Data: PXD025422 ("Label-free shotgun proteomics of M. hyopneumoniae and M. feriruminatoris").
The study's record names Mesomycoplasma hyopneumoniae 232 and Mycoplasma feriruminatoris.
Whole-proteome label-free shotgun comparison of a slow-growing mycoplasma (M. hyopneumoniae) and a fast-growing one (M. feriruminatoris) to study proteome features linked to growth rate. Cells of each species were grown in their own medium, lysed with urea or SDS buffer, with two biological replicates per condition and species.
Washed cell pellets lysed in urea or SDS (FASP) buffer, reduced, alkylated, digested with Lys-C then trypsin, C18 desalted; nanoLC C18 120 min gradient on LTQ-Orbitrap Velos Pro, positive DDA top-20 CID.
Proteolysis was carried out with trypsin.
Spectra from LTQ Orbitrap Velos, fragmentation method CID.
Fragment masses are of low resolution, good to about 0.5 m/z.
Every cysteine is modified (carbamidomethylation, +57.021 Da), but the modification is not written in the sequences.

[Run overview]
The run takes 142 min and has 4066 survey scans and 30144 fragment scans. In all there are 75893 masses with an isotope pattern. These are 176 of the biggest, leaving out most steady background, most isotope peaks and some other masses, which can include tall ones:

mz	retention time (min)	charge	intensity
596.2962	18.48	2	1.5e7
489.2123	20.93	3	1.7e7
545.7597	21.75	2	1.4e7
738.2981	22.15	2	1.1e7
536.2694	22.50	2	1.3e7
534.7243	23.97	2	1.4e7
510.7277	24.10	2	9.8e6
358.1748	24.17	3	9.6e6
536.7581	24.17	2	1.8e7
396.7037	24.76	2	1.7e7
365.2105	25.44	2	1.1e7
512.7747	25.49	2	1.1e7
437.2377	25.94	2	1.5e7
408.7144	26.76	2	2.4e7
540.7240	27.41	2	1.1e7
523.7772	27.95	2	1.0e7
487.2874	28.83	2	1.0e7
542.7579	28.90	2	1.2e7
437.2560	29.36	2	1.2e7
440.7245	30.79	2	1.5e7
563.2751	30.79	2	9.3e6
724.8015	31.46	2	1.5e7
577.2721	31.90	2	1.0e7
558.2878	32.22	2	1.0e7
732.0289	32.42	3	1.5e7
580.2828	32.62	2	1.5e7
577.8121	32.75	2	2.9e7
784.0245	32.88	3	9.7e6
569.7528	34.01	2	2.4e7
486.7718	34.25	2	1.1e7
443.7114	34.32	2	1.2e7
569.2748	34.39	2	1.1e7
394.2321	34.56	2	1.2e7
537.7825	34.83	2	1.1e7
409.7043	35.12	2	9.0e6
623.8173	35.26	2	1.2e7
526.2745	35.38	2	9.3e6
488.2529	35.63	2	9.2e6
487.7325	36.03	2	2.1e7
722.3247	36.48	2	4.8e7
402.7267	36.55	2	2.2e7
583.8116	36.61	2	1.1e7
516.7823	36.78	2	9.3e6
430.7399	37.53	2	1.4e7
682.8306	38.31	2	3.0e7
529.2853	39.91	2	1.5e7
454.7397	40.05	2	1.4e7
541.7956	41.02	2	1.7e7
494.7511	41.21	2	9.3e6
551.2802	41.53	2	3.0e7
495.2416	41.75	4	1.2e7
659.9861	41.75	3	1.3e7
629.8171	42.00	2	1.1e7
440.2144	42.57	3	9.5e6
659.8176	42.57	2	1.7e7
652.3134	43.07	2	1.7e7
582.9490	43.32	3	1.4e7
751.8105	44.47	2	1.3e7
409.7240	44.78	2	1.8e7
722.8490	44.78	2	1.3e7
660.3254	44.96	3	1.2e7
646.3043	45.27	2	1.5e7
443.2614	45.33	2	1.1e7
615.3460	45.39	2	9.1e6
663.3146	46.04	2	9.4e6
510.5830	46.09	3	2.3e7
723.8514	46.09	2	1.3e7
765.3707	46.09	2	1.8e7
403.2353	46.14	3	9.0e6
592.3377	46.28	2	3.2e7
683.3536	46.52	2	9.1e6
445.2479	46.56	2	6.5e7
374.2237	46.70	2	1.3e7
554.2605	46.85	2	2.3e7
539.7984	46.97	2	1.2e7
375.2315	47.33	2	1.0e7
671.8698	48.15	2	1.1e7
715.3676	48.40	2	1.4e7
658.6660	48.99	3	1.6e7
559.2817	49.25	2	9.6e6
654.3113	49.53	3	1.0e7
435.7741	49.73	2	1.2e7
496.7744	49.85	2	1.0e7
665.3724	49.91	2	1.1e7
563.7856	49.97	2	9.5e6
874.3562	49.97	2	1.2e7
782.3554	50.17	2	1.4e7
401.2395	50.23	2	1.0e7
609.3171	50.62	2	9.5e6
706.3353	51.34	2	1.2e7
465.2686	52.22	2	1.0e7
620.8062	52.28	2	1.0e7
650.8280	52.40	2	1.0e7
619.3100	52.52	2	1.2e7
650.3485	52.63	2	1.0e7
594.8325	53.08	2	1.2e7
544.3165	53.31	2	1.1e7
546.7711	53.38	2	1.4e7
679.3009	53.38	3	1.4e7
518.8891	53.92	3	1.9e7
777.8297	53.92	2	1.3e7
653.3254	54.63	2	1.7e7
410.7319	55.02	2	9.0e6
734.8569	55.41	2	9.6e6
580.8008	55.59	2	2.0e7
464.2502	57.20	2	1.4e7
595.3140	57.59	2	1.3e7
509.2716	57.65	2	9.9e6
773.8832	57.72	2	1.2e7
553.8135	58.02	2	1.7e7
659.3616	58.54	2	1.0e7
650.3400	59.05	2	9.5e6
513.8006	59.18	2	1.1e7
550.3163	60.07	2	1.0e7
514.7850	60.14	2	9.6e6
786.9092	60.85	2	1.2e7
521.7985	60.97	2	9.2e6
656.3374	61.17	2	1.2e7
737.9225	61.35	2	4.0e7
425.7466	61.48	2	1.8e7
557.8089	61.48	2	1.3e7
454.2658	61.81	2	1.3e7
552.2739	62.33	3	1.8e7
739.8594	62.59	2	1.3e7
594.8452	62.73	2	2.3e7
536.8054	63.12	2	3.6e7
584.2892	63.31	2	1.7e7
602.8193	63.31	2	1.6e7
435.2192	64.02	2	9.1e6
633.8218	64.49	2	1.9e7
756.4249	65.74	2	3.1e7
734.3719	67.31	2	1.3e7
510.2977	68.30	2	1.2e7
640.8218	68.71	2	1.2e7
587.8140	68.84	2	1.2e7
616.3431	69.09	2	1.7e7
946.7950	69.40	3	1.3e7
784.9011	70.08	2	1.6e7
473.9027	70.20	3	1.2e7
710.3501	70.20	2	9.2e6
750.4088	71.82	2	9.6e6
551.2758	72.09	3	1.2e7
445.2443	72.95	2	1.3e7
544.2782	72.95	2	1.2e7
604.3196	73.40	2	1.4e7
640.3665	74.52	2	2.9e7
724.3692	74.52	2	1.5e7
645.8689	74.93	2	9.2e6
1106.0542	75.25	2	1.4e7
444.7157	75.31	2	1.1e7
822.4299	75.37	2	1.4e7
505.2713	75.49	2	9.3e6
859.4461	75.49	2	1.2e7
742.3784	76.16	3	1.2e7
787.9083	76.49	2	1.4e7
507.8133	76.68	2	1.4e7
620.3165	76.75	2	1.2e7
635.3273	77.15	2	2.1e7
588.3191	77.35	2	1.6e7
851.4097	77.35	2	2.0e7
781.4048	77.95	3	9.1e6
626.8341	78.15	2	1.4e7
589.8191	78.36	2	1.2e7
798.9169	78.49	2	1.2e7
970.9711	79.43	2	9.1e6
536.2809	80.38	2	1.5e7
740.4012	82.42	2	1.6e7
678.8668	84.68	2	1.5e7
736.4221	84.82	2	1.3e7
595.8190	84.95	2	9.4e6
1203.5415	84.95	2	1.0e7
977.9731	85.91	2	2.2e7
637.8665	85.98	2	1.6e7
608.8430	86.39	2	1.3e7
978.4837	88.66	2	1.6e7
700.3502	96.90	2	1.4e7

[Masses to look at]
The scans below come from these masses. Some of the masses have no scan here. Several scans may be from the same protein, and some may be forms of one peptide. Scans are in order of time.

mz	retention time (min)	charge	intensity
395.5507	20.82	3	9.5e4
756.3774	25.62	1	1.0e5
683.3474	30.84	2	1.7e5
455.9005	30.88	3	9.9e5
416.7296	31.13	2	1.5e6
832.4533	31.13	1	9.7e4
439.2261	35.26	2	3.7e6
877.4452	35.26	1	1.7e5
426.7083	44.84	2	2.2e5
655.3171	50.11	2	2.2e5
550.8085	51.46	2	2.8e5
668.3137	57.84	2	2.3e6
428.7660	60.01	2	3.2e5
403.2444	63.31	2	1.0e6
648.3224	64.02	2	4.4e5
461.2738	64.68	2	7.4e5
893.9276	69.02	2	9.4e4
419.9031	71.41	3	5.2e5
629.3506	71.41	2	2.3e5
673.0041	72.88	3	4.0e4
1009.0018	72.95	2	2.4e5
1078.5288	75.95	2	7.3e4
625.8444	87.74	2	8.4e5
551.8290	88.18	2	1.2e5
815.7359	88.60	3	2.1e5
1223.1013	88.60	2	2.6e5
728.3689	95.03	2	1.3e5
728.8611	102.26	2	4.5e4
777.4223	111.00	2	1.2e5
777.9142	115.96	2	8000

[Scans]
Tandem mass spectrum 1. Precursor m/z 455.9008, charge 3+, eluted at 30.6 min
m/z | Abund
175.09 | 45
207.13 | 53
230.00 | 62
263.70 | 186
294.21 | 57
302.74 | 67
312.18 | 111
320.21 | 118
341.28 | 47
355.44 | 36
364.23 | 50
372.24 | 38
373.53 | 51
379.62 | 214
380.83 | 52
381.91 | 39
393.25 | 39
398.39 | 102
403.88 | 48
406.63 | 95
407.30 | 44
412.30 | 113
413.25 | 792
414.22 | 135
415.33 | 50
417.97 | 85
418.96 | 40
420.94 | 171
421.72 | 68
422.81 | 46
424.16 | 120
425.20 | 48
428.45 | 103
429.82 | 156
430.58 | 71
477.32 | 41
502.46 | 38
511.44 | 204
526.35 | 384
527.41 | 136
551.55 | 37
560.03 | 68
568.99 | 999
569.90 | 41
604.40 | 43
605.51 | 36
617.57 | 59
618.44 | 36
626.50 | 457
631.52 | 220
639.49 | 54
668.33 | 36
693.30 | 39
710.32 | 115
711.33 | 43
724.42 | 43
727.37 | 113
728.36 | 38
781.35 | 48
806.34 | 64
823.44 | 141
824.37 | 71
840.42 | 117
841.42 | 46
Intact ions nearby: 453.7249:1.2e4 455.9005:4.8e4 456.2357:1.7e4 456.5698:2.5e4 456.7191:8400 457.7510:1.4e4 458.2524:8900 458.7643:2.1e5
Top hit: NDDRPEIITHR
Confidence in the match: confident, 99%
From: Adenylate kinase (adk, Q601J4, Mesomycoplasma hyopneumoniae)
What each peak is: 175.09 is y1, 263.70 is y4++, 294.21 is y2-H2O, 312.18 is y2, 320.21 is y5++, 364.23 is b6++, 379.62 is y9+++, 413.25 is y3, 414.22 is y3 13C, 417.97 is y10+++, 420.94 is b7++, 477.32 is b8++, 511.44 is y8++, 526.35 is y4, 527.41 is y4 13C, 568.99 is y9++, 626.50 is y10++, 639.49 is y5, 710.32 is b6-NH3, 711.33 is b6-NH3 13C, 727.37 is b6, 728.36 is b6 13C, 840.42 is b7, 841.42 is b7 13C

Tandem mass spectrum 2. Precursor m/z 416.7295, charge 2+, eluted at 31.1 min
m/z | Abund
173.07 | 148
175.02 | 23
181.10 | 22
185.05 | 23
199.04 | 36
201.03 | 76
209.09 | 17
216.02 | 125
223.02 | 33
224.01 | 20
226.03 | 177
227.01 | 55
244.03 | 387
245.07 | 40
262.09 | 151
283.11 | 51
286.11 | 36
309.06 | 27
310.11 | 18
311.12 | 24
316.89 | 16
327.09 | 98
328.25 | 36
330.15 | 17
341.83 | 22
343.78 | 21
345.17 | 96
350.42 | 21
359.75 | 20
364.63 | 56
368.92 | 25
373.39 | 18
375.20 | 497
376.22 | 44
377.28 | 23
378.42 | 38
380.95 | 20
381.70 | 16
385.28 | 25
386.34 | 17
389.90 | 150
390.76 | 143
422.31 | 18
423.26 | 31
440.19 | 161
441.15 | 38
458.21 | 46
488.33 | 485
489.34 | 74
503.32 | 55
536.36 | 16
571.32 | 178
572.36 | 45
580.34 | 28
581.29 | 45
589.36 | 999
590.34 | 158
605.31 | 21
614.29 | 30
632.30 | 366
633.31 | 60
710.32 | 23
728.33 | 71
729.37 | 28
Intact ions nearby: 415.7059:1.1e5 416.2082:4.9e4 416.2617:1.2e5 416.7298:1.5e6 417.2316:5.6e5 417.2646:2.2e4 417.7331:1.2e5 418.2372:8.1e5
Top hit: NETIISR
Confidence in the match: confident, 99%
From: Adenylate kinase (adk, Q601J4, Mesomycoplasma hyopneumoniae)
What each peak is: 175.02 is y1, 216.02 is a2, 226.03 is b2-H2O, 244.03 is b2, 262.09 is y2, 327.09 is b3-H2O, 345.17 is b3, 375.20 is y3, 376.22 is y3 13C, 440.19 is b4-H2O, 458.21 is b4, 488.33 is y4, 489.34 is y4 13C, 571.32 is b5, 589.36 is y5, 590.34 is y5 13C

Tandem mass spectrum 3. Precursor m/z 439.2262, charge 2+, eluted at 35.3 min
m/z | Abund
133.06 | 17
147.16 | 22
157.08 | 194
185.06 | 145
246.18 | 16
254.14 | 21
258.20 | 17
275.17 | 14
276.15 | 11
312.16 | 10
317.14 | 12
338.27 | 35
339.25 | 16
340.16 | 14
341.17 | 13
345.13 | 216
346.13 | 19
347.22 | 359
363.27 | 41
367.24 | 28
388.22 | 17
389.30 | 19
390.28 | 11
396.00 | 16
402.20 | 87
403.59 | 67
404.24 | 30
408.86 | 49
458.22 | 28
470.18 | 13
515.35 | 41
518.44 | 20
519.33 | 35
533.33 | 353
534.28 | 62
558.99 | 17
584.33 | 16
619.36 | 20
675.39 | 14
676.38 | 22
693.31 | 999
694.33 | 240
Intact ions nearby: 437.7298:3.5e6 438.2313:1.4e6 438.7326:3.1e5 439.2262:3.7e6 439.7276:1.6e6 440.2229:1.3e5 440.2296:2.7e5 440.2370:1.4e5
Top hit: ALCIGSEK
Confidence in the match: confident, 99%
What each peak is: 147.16 is y1, 157.08 is a2, 185.06 is b2, 338.27 is y6-H2O++, 345.13 is b3, 347.22 is y6++, 363.27 is y3, 402.20 is y4-H2O, 458.22 is b4, 533.33 is y5, 534.28 is y5 13C, 676.38 is y6-NH3, 693.31 is y6, 694.33 is y6 13C

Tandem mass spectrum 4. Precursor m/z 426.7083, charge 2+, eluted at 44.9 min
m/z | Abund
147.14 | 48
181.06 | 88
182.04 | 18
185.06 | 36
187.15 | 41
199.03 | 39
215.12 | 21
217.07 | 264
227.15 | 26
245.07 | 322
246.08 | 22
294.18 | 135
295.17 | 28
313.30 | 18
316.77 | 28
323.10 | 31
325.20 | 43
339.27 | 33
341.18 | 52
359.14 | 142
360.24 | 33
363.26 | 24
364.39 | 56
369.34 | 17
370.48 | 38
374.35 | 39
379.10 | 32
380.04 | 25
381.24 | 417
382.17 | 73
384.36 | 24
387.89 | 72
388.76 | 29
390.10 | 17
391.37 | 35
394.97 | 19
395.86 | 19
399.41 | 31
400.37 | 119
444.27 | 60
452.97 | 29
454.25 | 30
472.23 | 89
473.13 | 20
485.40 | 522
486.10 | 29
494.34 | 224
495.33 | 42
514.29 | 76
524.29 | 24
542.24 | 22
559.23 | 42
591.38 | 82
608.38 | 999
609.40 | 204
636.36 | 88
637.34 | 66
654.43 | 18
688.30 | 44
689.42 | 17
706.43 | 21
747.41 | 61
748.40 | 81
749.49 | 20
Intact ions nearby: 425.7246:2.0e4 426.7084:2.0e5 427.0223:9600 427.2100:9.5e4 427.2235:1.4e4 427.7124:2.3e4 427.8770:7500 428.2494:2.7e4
Top hit: DENLSFK
Confidence in the match: confident, 99%
From: Type III restriction-modification system: methylase (mhp399, Q600Q6, Mesomycoplasma hyopneumoniae)
What each peak is: 147.14 is y1, 217.07 is a2, 227.15 is b2-H2O, 245.07 is b2, 294.18 is y2, 341.18 is b3-H2O, 359.14 is b3, 360.24 is b3 13C, 363.26 is y3-H2O, 381.24 is y3, 382.17 is y3 13C, 444.27 is a4, 454.25 is b4-H2O, 472.23 is b4, 473.13 is b4 13C, 494.34 is y4, 495.33 is y4 13C, 542.24 is b5-NH3, 559.23 is b5, 591.38 is y5-NH3, 608.38 is y5, 609.40 is y5 13C, 688.30 is b6-H2O, 706.43 is b6

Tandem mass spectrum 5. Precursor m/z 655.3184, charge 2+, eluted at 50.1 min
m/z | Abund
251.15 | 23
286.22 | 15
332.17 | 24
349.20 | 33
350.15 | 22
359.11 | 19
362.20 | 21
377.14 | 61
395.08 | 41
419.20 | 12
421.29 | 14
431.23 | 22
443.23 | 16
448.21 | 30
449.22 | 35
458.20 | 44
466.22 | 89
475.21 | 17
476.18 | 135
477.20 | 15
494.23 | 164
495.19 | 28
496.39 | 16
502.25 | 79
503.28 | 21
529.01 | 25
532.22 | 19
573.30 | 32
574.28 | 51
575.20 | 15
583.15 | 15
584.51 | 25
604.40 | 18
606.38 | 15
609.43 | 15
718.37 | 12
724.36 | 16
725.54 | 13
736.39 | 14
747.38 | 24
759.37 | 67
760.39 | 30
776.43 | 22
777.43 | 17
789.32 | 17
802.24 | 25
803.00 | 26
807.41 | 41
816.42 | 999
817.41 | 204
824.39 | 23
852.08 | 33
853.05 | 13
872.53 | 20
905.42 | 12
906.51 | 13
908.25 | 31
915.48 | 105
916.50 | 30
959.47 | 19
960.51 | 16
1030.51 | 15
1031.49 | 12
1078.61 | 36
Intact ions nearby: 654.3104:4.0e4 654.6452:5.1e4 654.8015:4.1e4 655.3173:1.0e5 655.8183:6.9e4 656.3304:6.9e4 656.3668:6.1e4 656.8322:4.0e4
Top hit: SGSYVPDEITNK
Confidence in the match: confident, 99%
From: Adenylate kinase (adk, Q601J4, Mesomycoplasma hyopneumoniae)
What each peak is: 362.20 is y3, 377.14 is b4-H2O, 395.08 is b4, 466.22 is a5, 476.18 is b5-H2O, 477.20 is b5-H2O 13C, 494.23 is b5, 495.19 is b5 13C, 573.30 is b6-H2O, 807.41 is a8, 816.42 is y7, 817.41 is y7 13C, 915.48 is y8, 916.50 is y8 13C, 1078.61 is y9

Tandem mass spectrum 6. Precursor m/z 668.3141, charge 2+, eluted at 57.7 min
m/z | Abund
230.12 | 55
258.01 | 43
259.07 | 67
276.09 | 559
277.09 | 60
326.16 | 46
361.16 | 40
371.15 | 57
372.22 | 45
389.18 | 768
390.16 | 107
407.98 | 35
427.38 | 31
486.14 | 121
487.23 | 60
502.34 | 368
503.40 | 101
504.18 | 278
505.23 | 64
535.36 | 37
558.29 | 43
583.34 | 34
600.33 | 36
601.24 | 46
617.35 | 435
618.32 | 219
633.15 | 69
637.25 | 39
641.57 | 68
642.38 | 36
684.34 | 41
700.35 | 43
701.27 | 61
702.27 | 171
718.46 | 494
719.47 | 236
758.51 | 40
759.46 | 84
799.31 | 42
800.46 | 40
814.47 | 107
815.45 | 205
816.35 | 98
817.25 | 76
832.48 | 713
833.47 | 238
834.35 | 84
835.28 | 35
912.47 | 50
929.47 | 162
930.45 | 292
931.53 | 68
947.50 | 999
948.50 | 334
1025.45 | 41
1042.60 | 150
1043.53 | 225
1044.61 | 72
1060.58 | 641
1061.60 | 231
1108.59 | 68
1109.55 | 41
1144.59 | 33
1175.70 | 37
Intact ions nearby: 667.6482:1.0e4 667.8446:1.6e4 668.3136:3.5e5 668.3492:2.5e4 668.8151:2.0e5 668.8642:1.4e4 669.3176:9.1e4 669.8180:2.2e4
Top hit: CDLDNTDLITR
Confidence in the match: confident, 99%
From: Adenylate kinase (adk, Q601J4, Mesomycoplasma hyopneumoniae)
What each peak is: 258.01 is b2-H2O, 276.09 is b2 or y2, 361.16 is a3, 371.15 is b3-H2O, 389.18 is b3 or y3, 486.14 is b4-H2O, 502.34 is y4, 503.40 is y4 13C, 504.18 is b4, 505.23 is b4 13C, 601.24 is b5-NH3, 617.35 is y5, 700.35 is y6-H2O, 701.27 is b6-H2O, 702.27 is b6-NH3, 718.46 is y6, 719.47 is y6 13C, 814.47 is y7-H2O, 815.45 is y7-NH3, 832.48 is y7, 833.47 is y7 13C, 834.35 is b7, 835.28 is b7 13C, 929.47 is y8-H2O or b8-H2O, 930.45 is y8-NH3 or b8-NH3, 947.50 is y8, 948.50 is y8 13C, 1042.60 is y9-H2O, 1043.53 is y9-NH3 or b9-NH3, 1060.58 is y9, 1061.60 is y9 13C, 1144.59 is b10-NH3, 1175.70 is y10

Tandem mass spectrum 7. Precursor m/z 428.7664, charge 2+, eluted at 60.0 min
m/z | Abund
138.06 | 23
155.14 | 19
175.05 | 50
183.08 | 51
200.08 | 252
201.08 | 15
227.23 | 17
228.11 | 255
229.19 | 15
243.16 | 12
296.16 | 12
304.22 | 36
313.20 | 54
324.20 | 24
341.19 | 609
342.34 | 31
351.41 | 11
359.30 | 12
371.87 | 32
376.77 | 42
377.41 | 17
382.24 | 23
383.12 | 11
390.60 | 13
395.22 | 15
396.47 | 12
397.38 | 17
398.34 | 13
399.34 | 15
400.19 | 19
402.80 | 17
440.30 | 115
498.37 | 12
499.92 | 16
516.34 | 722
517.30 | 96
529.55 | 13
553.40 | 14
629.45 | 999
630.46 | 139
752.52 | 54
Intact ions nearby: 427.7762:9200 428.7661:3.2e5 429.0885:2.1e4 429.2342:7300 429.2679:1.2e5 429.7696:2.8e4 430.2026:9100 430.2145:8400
Top hit: NLLVLER
Confidence in the match: possible, 50%
Not ruled out: NLLVIER, possible, 50%
The I/L forms fit the peaks equally well.
From: Type III restriction-modification system: methylase (mhp399, Q600Q6, Mesomycoplasma hyopneumoniae)
What each peak is (first sequence): 175.05 is y1, 200.08 is a2, 228.11 is b2, 304.22 is y2, 313.20 is a3, 324.20 is b3-NH3, 341.19 is b3, 371.87 is y6++, 440.30 is b4, 516.34 is y4, 517.30 is y4 13C, 629.45 is y5, 630.46 is y5 13C

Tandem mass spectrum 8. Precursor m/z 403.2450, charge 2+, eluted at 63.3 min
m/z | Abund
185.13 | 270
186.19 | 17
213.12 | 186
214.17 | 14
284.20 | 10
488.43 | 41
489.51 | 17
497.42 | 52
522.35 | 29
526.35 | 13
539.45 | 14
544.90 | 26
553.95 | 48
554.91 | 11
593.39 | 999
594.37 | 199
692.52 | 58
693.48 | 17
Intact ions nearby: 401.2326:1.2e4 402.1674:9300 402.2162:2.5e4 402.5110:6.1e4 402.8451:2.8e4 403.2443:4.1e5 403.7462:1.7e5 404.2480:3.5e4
Top hit: LVADFIK
Confidence in the match: probable, 95%
From: Adenylate kinase (adk, Q601J4, Mesomycoplasma hyopneumoniae)
What each peak is: 185.13 is a2, 213.12 is b2, 284.20 is b3, 522.35 is y4, 593.39 is y5, 594.37 is y5 13C, 692.52 is y6, 693.48 is y6 13C

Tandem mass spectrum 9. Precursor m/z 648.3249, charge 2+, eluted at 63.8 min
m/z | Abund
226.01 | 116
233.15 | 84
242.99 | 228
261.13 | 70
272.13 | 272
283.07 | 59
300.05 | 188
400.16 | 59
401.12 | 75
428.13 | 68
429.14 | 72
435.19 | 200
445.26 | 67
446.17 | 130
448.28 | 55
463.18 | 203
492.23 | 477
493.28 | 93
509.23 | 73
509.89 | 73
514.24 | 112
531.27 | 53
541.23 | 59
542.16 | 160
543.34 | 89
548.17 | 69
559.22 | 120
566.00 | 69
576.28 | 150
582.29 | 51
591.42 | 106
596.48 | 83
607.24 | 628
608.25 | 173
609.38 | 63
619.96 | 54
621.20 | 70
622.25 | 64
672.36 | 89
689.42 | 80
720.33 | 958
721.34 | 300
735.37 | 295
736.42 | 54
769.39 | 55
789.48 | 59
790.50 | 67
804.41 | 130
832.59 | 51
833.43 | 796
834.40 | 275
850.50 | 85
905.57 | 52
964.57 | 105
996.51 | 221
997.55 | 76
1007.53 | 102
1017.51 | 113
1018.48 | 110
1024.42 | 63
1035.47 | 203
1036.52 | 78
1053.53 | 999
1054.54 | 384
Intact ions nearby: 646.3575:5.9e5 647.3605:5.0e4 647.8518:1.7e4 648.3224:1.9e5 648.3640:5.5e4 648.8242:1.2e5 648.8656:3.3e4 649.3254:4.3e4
Top hit: NQGYILDGYPR
Confidence in the match: confident, 99%
From: Adenylate kinase (adk, Q601J4, Mesomycoplasma hyopneumoniae)
What each peak is: 226.01 is b2-NH3, 242.99 is b2, 272.13 is y2 or a3, 283.07 is b3-NH3, 300.05 is b3, 435.19 is y3, 445.26 is b4-H2O, 446.17 is b4-NH3, 463.18 is b4, 492.23 is y4, 493.28 is y4 13C, 559.22 is b5-NH3, 576.28 is b5, 591.42 is y10++, 607.24 is y5, 608.25 is y5 13C, 672.36 is b6-NH3, 689.42 is b6, 720.33 is y6, 721.34 is y6 13C, 804.41 is b7, 833.43 is y7, 834.40 is y7 13C, 996.51 is y8, 997.55 is y8 13C, 1024.42 is b9, 1035.47 is y9-H2O, 1053.53 is y9, 1054.54 is y9 13C

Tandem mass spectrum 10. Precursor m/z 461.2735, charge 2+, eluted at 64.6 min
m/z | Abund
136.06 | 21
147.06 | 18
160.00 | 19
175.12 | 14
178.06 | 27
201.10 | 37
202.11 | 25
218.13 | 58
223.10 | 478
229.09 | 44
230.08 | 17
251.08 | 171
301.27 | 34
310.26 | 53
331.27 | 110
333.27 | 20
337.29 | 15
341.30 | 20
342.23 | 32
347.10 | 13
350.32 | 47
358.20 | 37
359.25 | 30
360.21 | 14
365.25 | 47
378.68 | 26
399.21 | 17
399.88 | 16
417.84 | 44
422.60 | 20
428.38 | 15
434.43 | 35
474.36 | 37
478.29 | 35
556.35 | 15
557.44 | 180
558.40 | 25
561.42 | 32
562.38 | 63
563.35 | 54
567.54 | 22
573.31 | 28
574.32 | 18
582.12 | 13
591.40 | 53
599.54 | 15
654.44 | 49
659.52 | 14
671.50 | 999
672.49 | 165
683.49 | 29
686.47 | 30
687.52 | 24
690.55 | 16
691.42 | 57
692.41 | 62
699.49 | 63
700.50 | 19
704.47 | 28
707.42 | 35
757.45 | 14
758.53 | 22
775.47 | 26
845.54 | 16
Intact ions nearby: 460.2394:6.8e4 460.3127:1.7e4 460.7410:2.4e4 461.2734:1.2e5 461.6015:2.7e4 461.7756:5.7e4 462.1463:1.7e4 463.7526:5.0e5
Top hit: SYNLLLAK
Confidence in the match: confident, 99%
From: Adenylate kinase (adk, Q601J4, Mesomycoplasma hyopneumoniae)
What each peak is: 136.06 is Imm-Y, 201.10 is y2-NH3, 218.13 is y2, 223.10 is a2, 251.08 is b2, 331.27 is y3, 365.25 is b3, 417.84 is y7++, 478.29 is b4, 557.44 is y5, 558.40 is y5 13C, 573.31 is b5-H2O, 591.40 is b5, 654.44 is y6-NH3, 671.50 is y6, 672.49 is y6 13C, 686.47 is b6-H2O, 704.47 is b6, 758.53 is b7-NH3, 775.47 is b7

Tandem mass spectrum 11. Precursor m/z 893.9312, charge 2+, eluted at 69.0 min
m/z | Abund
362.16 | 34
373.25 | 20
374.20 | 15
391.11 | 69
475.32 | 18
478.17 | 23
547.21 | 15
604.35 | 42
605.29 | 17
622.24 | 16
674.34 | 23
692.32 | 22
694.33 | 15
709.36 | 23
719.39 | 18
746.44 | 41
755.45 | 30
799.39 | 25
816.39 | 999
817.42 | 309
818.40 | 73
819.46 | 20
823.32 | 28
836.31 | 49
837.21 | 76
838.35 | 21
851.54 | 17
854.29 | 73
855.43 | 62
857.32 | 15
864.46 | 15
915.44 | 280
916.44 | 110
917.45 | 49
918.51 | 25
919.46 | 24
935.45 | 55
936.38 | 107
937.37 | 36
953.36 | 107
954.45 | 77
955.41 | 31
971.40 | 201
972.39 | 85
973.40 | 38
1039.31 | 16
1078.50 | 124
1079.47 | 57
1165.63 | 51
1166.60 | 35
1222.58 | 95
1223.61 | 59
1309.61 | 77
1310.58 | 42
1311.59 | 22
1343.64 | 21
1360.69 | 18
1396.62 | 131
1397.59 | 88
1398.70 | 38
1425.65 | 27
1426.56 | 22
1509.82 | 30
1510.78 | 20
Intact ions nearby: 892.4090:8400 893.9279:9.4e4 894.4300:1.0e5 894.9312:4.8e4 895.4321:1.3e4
Relative to scan 5, this peptide measures about 477.23 Da heavier. Recurring here: that scan's y3, y7, y8 and y9. Moved by the same mass: scan 5's b5 to 971.40 (b9 here).
Top hit: NYLSSGSYVPDEITNK
Confidence in the match: confident, 99%
From: Adenylate kinase (adk, Q601J4, Mesomycoplasma hyopneumoniae)
What each peak is: 362.16 is y3, 373.25 is b3-H2O, 391.11 is b3, 475.32 is y4, 478.17 is b4, 547.21 is b5-H2O, 604.35 is y5, 622.24 is b6, 692.32 is b7-NH3, 709.36 is b7, 719.39 is y6, 755.45 is y14++, 799.39 is y7-NH3, 816.39 is y7, 817.42 is y7 13C, 854.29 is b8-H2O, 915.44 is y8, 916.44 is y8 13C, 953.36 is b9-H2O, 971.40 is b9, 972.39 is b9 13C, 1078.50 is y9, 1079.47 is y9 13C, 1222.58 is y11, 1223.61 is y11 13C, 1309.61 is y12, 1310.58 is y12 13C, 1396.62 is y13, 1397.59 is y13 13C, 1425.65 is b13, 1426.56 is b13 13C

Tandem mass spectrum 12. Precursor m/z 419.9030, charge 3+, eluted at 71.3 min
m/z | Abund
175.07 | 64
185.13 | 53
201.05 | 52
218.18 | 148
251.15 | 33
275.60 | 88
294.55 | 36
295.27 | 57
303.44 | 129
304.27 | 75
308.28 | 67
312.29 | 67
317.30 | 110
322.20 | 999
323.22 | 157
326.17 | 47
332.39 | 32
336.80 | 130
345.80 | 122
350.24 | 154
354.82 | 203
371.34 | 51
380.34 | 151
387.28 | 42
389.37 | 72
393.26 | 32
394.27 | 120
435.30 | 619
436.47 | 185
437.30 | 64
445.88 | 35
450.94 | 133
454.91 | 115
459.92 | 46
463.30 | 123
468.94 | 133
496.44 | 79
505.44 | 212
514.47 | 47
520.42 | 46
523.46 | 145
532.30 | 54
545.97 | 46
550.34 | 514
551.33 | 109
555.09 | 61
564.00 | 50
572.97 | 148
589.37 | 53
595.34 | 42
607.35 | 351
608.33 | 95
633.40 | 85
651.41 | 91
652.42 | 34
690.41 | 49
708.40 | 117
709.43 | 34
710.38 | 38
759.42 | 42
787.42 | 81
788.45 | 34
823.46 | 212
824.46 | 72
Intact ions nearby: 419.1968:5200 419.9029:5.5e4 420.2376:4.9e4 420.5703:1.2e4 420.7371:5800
Top hit: LVHISTGDLFR
Confidence in the match: confident, 99%
From: Adenylate kinase (adk, Q601J4, Mesomycoplasma hyopneumoniae)
What each peak is: 175.07 is y1, 185.13 is a2, 218.18 is y3++, 275.60 is b5++ or y4++, 317.30 is b6-H2O++, 322.20 is y2, 326.17 is b6++, 345.80 is b7-H2O++ or y6-H2O++, 350.24 is b3, 354.82 is y6++ or b7++, 435.30 is y3, 436.47 is y3 13C, 454.91 is y8++, 463.30 is b4, 468.94 is b9++, 523.46 is y9++, 550.34 is y4, 551.33 is y4 13C, 572.97 is y10++, 589.37 is y5-H2O, 607.35 is y5, 608.33 is y5 13C, 633.40 is b6-H2O, 651.41 is b6, 652.42 is b6 13C, 708.40 is y6 or b7, 823.46 is b8, 824.46 is b8 13C

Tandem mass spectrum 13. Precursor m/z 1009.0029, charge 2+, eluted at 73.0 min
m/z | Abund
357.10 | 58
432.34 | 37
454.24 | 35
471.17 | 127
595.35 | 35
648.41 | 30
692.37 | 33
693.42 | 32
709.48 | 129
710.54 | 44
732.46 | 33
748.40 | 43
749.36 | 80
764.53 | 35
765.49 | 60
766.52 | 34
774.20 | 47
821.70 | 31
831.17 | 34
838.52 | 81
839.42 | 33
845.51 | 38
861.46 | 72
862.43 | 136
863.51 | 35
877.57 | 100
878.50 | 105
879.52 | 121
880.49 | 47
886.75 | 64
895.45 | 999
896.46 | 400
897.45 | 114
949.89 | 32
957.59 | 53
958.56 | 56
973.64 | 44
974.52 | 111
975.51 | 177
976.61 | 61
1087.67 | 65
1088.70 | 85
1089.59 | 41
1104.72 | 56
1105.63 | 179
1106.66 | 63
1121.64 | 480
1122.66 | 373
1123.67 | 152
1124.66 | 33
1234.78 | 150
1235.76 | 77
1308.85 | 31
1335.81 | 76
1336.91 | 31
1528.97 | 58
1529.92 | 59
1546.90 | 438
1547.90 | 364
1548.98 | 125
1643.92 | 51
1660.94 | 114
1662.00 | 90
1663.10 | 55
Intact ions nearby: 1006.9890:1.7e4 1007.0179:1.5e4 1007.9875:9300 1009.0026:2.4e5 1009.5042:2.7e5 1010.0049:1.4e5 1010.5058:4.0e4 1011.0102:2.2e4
Top hit: NNQNPNTLIIGENYDGLK
Confidence in the match: confident, 99%
From: Type III restriction-modification system: methylase (mhp399, Q600Q6, Mesomycoplasma hyopneumoniae)
What each peak is: 357.10 is b3, 432.34 is y4, 454.24 is b4-NH3, 471.17 is b4, 595.35 is y5, 692.37 is y6-NH3, 709.48 is y6, 710.54 is y6 13C, 765.49 is b7-H2O, 774.20 is y14++, 831.17 is y15++, 838.52 is y7, 839.42 is y7 13C, 877.57 is y8-H2O, 878.50 is b8-H2O or y8-NH3, 879.52 is b8-NH3, 880.49 is b8-NH3 13C, 895.45 is y8, 1105.63 is b10-NH3, 1106.66 is b10-NH3 13C, 1121.64 is y10, 1234.78 is y11, 1235.76 is y11 13C, 1308.85 is b12, 1335.81 is y12, 1336.91 is y12 13C, 1528.97 is y14-H2O, 1546.90 is y14, 1547.90 is y14 13C, 1643.92 is y15-NH3, 1660.94 is y15, 1662.00 is y15 13C

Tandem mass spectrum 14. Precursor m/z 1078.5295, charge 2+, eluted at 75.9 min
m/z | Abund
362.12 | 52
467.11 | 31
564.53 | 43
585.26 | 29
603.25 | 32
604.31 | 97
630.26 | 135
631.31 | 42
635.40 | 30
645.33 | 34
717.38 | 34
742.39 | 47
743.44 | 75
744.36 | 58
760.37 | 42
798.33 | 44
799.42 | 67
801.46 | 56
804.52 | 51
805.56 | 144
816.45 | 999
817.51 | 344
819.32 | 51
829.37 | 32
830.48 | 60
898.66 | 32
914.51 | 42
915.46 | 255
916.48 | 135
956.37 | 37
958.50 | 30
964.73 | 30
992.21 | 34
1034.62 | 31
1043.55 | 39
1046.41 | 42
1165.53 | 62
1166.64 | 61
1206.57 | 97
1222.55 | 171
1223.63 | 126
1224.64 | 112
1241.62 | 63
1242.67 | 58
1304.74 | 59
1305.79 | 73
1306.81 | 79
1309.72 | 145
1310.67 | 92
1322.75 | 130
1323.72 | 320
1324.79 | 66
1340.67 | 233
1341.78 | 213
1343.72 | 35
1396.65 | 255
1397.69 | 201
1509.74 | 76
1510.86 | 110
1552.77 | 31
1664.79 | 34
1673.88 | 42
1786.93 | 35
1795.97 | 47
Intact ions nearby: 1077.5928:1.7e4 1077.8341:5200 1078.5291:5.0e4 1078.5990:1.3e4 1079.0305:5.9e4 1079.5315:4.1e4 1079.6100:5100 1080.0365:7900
Against scan 11, the neutral mass is about 369.20 Da heavier. Shared peaks include scan 11's y3, y5, y7, y8, y11, y12 and y13. Moved by the same mass: scan 11's b3 to 760.37 (b6 here), b9 to 1340.67 (b12 here).
Top hit: QIQNYLSSGSYVPDEITNK
Confidence in the match: confident, 99%
From: Adenylate kinase (adk, Q601J4, Mesomycoplasma hyopneumoniae)
What each peak is: 362.12 is y3, 467.11 is b4-NH3, 604.31 is y5, 630.26 is b5-NH3, 631.31 is b5-NH3 13C, 742.39 is b6-H2O, 743.44 is b6-NH3, 760.37 is b6, 798.33 is y7-H2O, 799.42 is y7-NH3, 816.45 is y7, 817.51 is y7 13C, 829.37 is b7-H2O, 830.48 is b7-NH3, 915.46 is y8, 1165.53 is y10, 1222.55 is y11, 1223.63 is y11 13C, 1241.62 is b11, 1242.67 is b11 13C, 1309.72 is y12, 1310.67 is y12 13C, 1322.75 is b12-H2O, 1323.72 is b12-NH3, 1324.79 is b12-NH3 13C, 1340.67 is b12, 1341.78 is b12 13C, 1396.65 is y13, 1397.69 is y13 13C, 1509.74 is y14, 1552.77 is b14, 1664.79 is b15-NH3, 1786.93 is y16

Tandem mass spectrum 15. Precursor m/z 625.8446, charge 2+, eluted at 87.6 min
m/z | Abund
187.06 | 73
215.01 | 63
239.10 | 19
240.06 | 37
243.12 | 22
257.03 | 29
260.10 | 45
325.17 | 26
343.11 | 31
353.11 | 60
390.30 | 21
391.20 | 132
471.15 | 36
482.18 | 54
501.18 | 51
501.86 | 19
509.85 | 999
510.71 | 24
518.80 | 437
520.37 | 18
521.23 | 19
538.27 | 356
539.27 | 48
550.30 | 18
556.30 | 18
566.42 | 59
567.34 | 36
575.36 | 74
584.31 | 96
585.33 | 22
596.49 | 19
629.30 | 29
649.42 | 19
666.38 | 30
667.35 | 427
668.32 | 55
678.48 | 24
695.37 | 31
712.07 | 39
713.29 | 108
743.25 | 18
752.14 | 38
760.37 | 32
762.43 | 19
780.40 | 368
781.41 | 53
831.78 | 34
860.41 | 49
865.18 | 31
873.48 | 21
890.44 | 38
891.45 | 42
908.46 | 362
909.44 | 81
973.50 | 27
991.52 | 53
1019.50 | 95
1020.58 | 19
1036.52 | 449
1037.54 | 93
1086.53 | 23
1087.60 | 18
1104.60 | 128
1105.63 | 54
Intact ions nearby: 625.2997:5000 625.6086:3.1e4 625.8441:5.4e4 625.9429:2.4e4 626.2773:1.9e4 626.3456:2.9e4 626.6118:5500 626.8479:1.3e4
Top hit: TLQQLEFMIK
Confidence in the match: confident, 99%
From: Adenylate kinase (adk, Q601J4, Mesomycoplasma hyopneumoniae)
What each peak is: 187.06 is a2, 215.01 is b2, 243.12 is y2-NH3, 260.10 is y2, 325.17 is b3-H2O, 343.11 is b3, 391.20 is y3, 471.15 is b4, 509.85 is y8-H2O++, 518.80 is y8++, 538.27 is y4, 539.27 is y4 13C, 575.36 is y9++, 584.31 is b5, 585.33 is b5 13C, 667.35 is y5, 668.32 is y5 13C, 695.37 is b6-H2O, 713.29 is b6, 762.43 is y6-H2O, 780.40 is y6, 781.41 is y6 13C, 860.41 is b7, 890.44 is y7-H2O, 891.45 is y7-NH3, 908.46 is y7, 909.44 is y7 13C, 973.50 is b8-H2O, 991.52 is b8, 1019.50 is y8-NH3, 1020.58 is y8-NH3 13C, 1036.52 is y8, 1037.54 is y8 13C, 1086.53 is b9-H2O, 1104.60 is b9, 1105.63 is b9 13C

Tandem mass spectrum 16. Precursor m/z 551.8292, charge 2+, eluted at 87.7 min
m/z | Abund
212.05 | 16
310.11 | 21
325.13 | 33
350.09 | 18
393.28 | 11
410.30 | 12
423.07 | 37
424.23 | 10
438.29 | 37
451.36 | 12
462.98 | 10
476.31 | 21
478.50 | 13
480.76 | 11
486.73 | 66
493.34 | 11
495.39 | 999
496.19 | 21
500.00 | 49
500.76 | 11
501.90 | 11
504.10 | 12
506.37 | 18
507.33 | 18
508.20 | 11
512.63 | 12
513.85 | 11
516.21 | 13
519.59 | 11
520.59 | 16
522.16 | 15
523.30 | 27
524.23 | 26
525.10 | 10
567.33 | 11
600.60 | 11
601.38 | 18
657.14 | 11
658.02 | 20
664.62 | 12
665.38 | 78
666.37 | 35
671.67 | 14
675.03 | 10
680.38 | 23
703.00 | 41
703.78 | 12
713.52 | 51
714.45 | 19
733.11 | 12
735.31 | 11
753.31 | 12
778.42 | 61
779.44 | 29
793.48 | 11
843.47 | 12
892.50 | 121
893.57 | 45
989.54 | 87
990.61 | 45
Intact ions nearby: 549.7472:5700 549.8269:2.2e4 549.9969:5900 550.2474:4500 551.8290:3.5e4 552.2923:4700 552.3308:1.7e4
Top hit: IPNLLEIYK
Confidence in the match: confident, 99%
From: Type III restriction-modification system: methylase (mhp399, Q600Q6, Mesomycoplasma hyopneumoniae)
What each peak is: 310.11 is y2, 325.13 is b3, 438.29 is b4, 495.39 is y8++, 523.30 is a5, 665.38 is y5, 666.37 is y5 13C, 680.38 is b6, 778.42 is y6, 779.44 is y6 13C, 892.50 is y7, 893.57 is y7 13C, 989.54 is y8, 990.61 is y8 13C

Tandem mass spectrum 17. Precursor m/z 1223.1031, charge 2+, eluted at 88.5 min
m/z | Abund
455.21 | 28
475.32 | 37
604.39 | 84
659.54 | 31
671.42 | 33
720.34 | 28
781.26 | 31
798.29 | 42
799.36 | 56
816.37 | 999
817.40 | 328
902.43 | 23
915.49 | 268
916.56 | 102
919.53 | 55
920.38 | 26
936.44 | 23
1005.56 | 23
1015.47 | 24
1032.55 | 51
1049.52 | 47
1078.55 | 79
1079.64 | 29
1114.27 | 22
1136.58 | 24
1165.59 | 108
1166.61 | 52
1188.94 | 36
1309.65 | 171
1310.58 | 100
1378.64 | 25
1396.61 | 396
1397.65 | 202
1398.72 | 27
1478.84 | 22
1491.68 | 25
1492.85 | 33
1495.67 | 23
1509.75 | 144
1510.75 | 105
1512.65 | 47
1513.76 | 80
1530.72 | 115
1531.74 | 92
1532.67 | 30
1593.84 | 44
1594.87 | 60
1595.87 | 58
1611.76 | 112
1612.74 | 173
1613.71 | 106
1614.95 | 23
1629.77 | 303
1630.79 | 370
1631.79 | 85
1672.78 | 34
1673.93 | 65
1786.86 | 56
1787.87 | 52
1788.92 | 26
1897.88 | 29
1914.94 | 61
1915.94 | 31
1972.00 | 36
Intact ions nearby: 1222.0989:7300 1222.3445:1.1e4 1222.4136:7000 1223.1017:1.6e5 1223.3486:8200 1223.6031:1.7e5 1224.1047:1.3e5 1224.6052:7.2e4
Compared with scan 14, this peptide measures about 289.15 Da heavier. The peaks in common include that scan's y5, y7, y8, y10, y12, y13, y14 and y16. Moved by the same mass: scan 14's b6 to 1049.52 (b9 here), b11 to 1530.72 (b14 here), b12 to 1629.77 (b15 here).
Top hit: FAAQIQNYLSSGSYVPDEITNK
Confidence in the match: confident, 99%
From: Adenylate kinase (adk, Q601J4, Mesomycoplasma hyopneumoniae)
What each peak is: 475.32 is y4, 604.39 is y5, 799.36 is y7-NH3, 816.37 is y7, 817.40 is y7 13C, 915.49 is y8, 916.56 is y8 13C, 919.53 is b8-NH3, 920.38 is b8-NH3 13C, 936.44 is b8, 1005.56 is y18-H2O++, 1032.55 is b9-NH3, 1049.52 is b9, 1078.55 is y9, 1079.64 is y9 13C, 1114.27 is y20++, 1136.58 is b10, 1165.59 is y10, 1166.61 is y10 13C, 1309.65 is y12, 1310.58 is y12 13C, 1378.64 is y13-H2O, 1396.61 is y13, 1397.65 is y13 13C, 1491.68 is y14-H2O, 1509.75 is y14, 1510.75 is y14 13C, 1512.65 is b14-H2O, 1513.76 is b14-NH3, 1530.72 is b14, 1531.74 is b14 13C, 1611.76 is b15-H2O, 1612.74 is b15-NH3, 1613.71 is b15-NH3 13C, 1629.77 is b15, 1630.79 is b15 13C, 1672.78 is y15, 1786.86 is y16, 1787.87 is y16 13C, 1897.88 is y17-NH3, 1914.94 is y17, 1915.94 is y17 13C

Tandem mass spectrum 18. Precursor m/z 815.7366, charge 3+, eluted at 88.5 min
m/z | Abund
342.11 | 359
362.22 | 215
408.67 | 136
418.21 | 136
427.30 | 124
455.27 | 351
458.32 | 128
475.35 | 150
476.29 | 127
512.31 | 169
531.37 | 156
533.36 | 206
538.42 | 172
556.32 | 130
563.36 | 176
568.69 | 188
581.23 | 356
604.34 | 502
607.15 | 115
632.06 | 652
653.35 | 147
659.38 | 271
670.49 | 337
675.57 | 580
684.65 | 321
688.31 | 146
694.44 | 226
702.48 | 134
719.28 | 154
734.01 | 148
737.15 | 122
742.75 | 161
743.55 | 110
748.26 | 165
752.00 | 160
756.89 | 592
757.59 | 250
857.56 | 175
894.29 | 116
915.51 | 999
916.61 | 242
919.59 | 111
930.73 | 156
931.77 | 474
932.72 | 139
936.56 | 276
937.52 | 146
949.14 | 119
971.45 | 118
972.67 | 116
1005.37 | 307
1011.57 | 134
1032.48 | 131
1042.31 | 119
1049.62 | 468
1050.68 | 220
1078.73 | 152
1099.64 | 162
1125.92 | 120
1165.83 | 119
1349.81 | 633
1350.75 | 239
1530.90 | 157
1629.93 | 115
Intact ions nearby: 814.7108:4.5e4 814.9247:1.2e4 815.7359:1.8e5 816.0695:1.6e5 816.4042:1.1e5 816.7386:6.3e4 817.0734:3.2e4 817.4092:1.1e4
Same neutral mass as scan 17, in a different charge state and at about the same time. Shared peaks include that scan's b8, b9, b15, y4, y5 and y8.
Top hit: FAAQIQNYLSSGSYVPDEITNK
Confidence in the match: confident, 99%
From: Adenylate kinase (adk, Q601J4, Mesomycoplasma hyopneumoniae)
What each peak is: 362.22 is y3, 418.21 is b4, 458.32 is y4-NH3 or y8++, 475.35 is y4, 531.37 is b5, 604.34 is y5, 632.06 is b12-H2O++, 659.38 is b6, 675.57 is b13-H2O++, 684.65 is b13++, 719.28 is y6, 756.89 is b14-H2O++, 894.29 is y16++, 915.51 is y8, 916.61 is y8 13C, 936.56 is b8, 937.52 is b8 13C, 949.14 is y17-H2O++, 1032.48 is b9-NH3, 1049.62 is b9, 1050.68 is b9 13C, 1078.73 is y19++, 1629.93 is b15

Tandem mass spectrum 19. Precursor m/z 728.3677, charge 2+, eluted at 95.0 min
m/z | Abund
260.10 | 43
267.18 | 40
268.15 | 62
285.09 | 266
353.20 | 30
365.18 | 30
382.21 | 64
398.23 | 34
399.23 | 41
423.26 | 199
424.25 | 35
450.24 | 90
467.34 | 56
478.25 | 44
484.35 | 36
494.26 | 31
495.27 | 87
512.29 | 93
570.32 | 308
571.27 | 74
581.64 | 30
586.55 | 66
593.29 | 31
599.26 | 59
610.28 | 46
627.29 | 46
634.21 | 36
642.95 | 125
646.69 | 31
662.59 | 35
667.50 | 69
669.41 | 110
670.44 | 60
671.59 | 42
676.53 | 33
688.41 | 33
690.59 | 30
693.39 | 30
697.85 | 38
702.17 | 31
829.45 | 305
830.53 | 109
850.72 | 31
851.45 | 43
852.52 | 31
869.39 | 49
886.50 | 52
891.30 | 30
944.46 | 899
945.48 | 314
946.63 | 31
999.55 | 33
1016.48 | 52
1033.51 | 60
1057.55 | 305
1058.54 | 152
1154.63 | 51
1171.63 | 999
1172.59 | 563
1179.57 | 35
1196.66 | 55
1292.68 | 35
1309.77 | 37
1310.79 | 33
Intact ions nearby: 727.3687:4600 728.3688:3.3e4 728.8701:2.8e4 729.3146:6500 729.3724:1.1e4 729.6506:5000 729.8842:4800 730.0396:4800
Top hit: NGINLDCVFYLK
Confidence in the match: confident, 99%
From: Adenylate kinase (adk, Q601J4, Mesomycoplasma hyopneumoniae)
What each peak is: 260.10 is y2, 267.18 is b3-H2O, 268.15 is b3-NH3, 285.09 is b3, 382.21 is b4-NH3, 399.23 is b4, 423.26 is y3, 424.25 is y3 13C, 484.35 is a5, 494.26 is b5-H2O, 495.27 is b5-NH3, 512.29 is b5, 570.32 is y4, 571.27 is y4 13C, 610.28 is b6-NH3, 627.29 is b6, 642.95 is y10++, 669.41 is y5, 670.44 is y5 13C, 829.45 is y6, 830.53 is y6 13C, 869.39 is b8-NH3, 886.50 is b8, 944.46 is y7, 945.48 is y7 13C, 1016.48 is b9-NH3, 1033.51 is b9, 1057.55 is y8, 1058.54 is y8 13C, 1154.63 is y9-NH3, 1171.63 is y9, 1172.59 is y9 13C, 1179.57 is b10-NH3, 1196.66 is b10, 1292.68 is b11-NH3, 1309.77 is b11, 1310.79 is b11 13C

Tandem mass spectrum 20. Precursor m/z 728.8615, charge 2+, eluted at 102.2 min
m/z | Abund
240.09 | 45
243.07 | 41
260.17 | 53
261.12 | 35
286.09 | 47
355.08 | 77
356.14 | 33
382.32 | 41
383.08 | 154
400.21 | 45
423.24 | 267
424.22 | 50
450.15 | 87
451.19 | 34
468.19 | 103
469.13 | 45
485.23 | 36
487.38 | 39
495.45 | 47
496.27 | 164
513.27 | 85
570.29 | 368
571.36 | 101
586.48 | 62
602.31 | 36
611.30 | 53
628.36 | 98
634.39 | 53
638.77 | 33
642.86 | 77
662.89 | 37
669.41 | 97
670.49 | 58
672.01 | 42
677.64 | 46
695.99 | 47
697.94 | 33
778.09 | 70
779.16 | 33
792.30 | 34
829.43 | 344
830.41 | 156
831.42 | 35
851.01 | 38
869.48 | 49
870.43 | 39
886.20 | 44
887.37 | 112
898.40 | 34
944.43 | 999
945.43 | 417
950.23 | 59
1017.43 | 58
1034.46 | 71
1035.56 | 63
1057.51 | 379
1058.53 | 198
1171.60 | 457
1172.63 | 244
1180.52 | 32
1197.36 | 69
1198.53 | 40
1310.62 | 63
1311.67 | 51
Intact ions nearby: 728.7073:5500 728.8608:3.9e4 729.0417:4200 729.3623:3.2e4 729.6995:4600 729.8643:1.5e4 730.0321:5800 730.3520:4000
Relative to scan 19, this peptide measures about 0.99 Da heavier. Recurring here: scan 19's y3, y4, y5, y6, y7, y8, y9 and y10++.
Top hit: N(deam)GINLDCVFYLK
Confidence in the match: likely, 80%
Not ruled out: something else, unlikely, 20%
From: Adenylate kinase (adk, Q601J4, Mesomycoplasma hyopneumoniae), if the peptide is right
What each peak is: 243.07 is y2-NH3, 260.17 is y2, 286.09 is b3, 383.08 is b4-NH3, 400.21 is b4, 423.24 is y3, 424.22 is y3 13C, 485.23 is a5, 496.27 is b5-NH3, 513.27 is b5, 570.29 is y4, 571.36 is y4 13C, 586.48 is y9++, 611.30 is b6-NH3, 628.36 is b6, 642.86 is y10++, 669.41 is y5, 829.43 is y6, 830.41 is y6 13C, 869.48 is b8-H2O, 887.37 is b8, 944.43 is y7, 945.43 is y7 13C, 1017.43 is b9-NH3, 1034.46 is b9, 1057.51 is y8, 1058.53 is y8 13C, 1171.60 is y9, 1172.63 is y9 13C, 1180.52 is b10-NH3, 1310.62 is b11, 1311.67 is b11 13C

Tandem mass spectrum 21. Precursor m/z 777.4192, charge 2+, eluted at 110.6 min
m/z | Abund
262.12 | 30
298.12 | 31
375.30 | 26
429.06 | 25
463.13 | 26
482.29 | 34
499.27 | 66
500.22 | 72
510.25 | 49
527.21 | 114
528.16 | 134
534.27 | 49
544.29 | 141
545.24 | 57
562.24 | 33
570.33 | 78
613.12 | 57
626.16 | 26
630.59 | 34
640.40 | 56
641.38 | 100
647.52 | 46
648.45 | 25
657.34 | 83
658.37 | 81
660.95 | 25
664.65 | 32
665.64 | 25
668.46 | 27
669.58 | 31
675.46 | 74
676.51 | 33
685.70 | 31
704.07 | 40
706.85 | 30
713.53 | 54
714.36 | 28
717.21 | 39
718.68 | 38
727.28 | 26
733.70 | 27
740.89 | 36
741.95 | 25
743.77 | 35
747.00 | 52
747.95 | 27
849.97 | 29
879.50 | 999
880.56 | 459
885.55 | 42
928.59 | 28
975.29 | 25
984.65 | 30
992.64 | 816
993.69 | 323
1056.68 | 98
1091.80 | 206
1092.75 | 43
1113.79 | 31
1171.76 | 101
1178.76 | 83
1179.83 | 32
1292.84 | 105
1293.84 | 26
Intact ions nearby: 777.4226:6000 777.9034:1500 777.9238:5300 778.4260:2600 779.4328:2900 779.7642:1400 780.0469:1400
Top hit: FNNSVIPIVEFFK
Confidence in the match: confident, 99%
From: Adenylate kinase (adk, Q601J4, Mesomycoplasma hyopneumoniae)
What each peak is: 262.12 is b2, 463.13 is b4, 534.27 is a5, 544.29 is b5-H2O, 562.24 is b5, 570.33 is y4, 657.34 is b6-H2O, 675.46 is b6, 676.51 is b6 13C, 704.07 is y12++, 879.50 is y7, 880.56 is y7 13C, 885.55 is b8, 984.65 is b9, 992.64 is y8, 993.69 is y8 13C, 1091.80 is y9, 1092.75 is y9 13C, 1113.79 is b10, 1178.76 is y10, 1179.83 is y10 13C, 1292.84 is y11, 1293.84 is y11 13C

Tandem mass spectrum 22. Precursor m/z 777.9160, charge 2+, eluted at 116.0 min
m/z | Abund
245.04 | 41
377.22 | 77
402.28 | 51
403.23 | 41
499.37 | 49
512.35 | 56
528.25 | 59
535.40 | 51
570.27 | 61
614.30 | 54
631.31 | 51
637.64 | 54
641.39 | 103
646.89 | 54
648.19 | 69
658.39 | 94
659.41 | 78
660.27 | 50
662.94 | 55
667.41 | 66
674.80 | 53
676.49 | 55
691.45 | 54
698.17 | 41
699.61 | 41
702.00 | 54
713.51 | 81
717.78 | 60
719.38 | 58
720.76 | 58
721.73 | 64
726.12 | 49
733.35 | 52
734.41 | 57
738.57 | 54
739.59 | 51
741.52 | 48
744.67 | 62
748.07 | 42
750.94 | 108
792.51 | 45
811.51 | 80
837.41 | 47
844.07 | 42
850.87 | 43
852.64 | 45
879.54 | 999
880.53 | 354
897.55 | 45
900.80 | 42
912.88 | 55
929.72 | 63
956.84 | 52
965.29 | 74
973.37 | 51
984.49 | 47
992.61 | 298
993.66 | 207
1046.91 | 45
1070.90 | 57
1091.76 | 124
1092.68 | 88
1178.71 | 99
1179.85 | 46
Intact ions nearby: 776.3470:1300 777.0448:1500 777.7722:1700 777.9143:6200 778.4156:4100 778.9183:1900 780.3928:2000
Relative to scan 21, the neutral mass is about 0.99 Da heavier. The peaks in common include that scan's y4, y7, y8, y9 and y10.
Top hit: FN(deam)NSVIPIVEFFK
Confidence in the match: likely, 65%
Not ruled out: FNN(deam)SVIPIVEFFK, unlikely, 30%
Positional isomers that this scan does not fully resolve.
From: Adenylate kinase (adk, Q601J4, Mesomycoplasma hyopneumoniae)
What each peak is (first sequence): 245.04 is b2-H2O, 377.22 is b3, 570.27 is y4, 646.89 is y11++, 658.39 is b6-H2O, 676.49 is b6, 879.54 is y7, 880.53 is y7 13C, 992.61 is y8, 993.66 is y8 13C, 1091.76 is y9, 1092.68 is y9 13C, 1178.71 is y10, 1179.85 is y10 13C

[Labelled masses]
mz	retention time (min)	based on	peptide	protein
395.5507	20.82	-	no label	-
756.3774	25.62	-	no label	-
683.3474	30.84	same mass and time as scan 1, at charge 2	NDDRPEIITHR	adk
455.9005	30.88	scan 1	NDDRPEIITHR	adk
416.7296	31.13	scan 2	NETIISR	adk
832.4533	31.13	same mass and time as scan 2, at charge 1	NETIISR	adk
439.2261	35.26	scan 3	ALCIGSEK	-
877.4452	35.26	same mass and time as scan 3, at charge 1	ALCIGSEK	-
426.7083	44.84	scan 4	DENLSFK	mhp399
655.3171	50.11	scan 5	SGSYVPDEITNK	adk
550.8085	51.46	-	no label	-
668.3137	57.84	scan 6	CDLDNTDLITR	adk
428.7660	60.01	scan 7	NLLVLER (I or L uncertain)	mhp399
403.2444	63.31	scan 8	LVADFIK	adk
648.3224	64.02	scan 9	NQGYILDGYPR	adk
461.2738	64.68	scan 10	SYNLLLAK	adk
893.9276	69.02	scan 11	NYLSSGSYVPDEITNK	adk
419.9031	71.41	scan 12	LVHISTGDLFR	adk
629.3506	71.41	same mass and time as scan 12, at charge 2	LVHISTGDLFR	adk
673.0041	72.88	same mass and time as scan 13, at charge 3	NNQNPNTLIIGENYDGLK	mhp399
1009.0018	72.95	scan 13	NNQNPNTLIIGENYDGLK	mhp399
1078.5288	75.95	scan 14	QIQNYLSSGSYVPDEITNK	adk
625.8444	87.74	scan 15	TLQQLEFMIK	adk
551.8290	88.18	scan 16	IPNLLEIYK	mhp399
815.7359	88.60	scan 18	FAAQIQNYLSSGSYVPDEITNK	adk
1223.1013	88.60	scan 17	FAAQIQNYLSSGSYVPDEITNK	adk
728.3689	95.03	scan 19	NGINLDCVFYLK	adk
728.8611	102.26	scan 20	N(deam)GINLDCVFYLK (uncertain)	adk, if the peptide is right
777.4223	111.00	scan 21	FNNSVIPIVEFFK	adk
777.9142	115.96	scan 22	FN(deam)NSVIPIVEFFK (site uncertain)	adk

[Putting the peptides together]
- Scans 1, 2, 5, 6, 8, 9, 10, 11, 12, 14, 15, 17, 18, 19, 21 and 22: 14 peptides of Adenylate kinase (adk, Q601J4, Mesomycoplasma hyopneumoniae). These scans cover residues 30-40, 49-77, 82-114, 117-123, 136-143, 150-171 and 175-187 of its 212 residues. Scan 20 may belong here too.
- Scans 4, 7, 13 and 16: 4 peptides of Type III restriction-modification system: methylase (mhp399, Q600Q6, Mesomycoplasma hyopneumoniae). These scans cover residues 6-14, 79-85 and 89-113 of its 131 residues.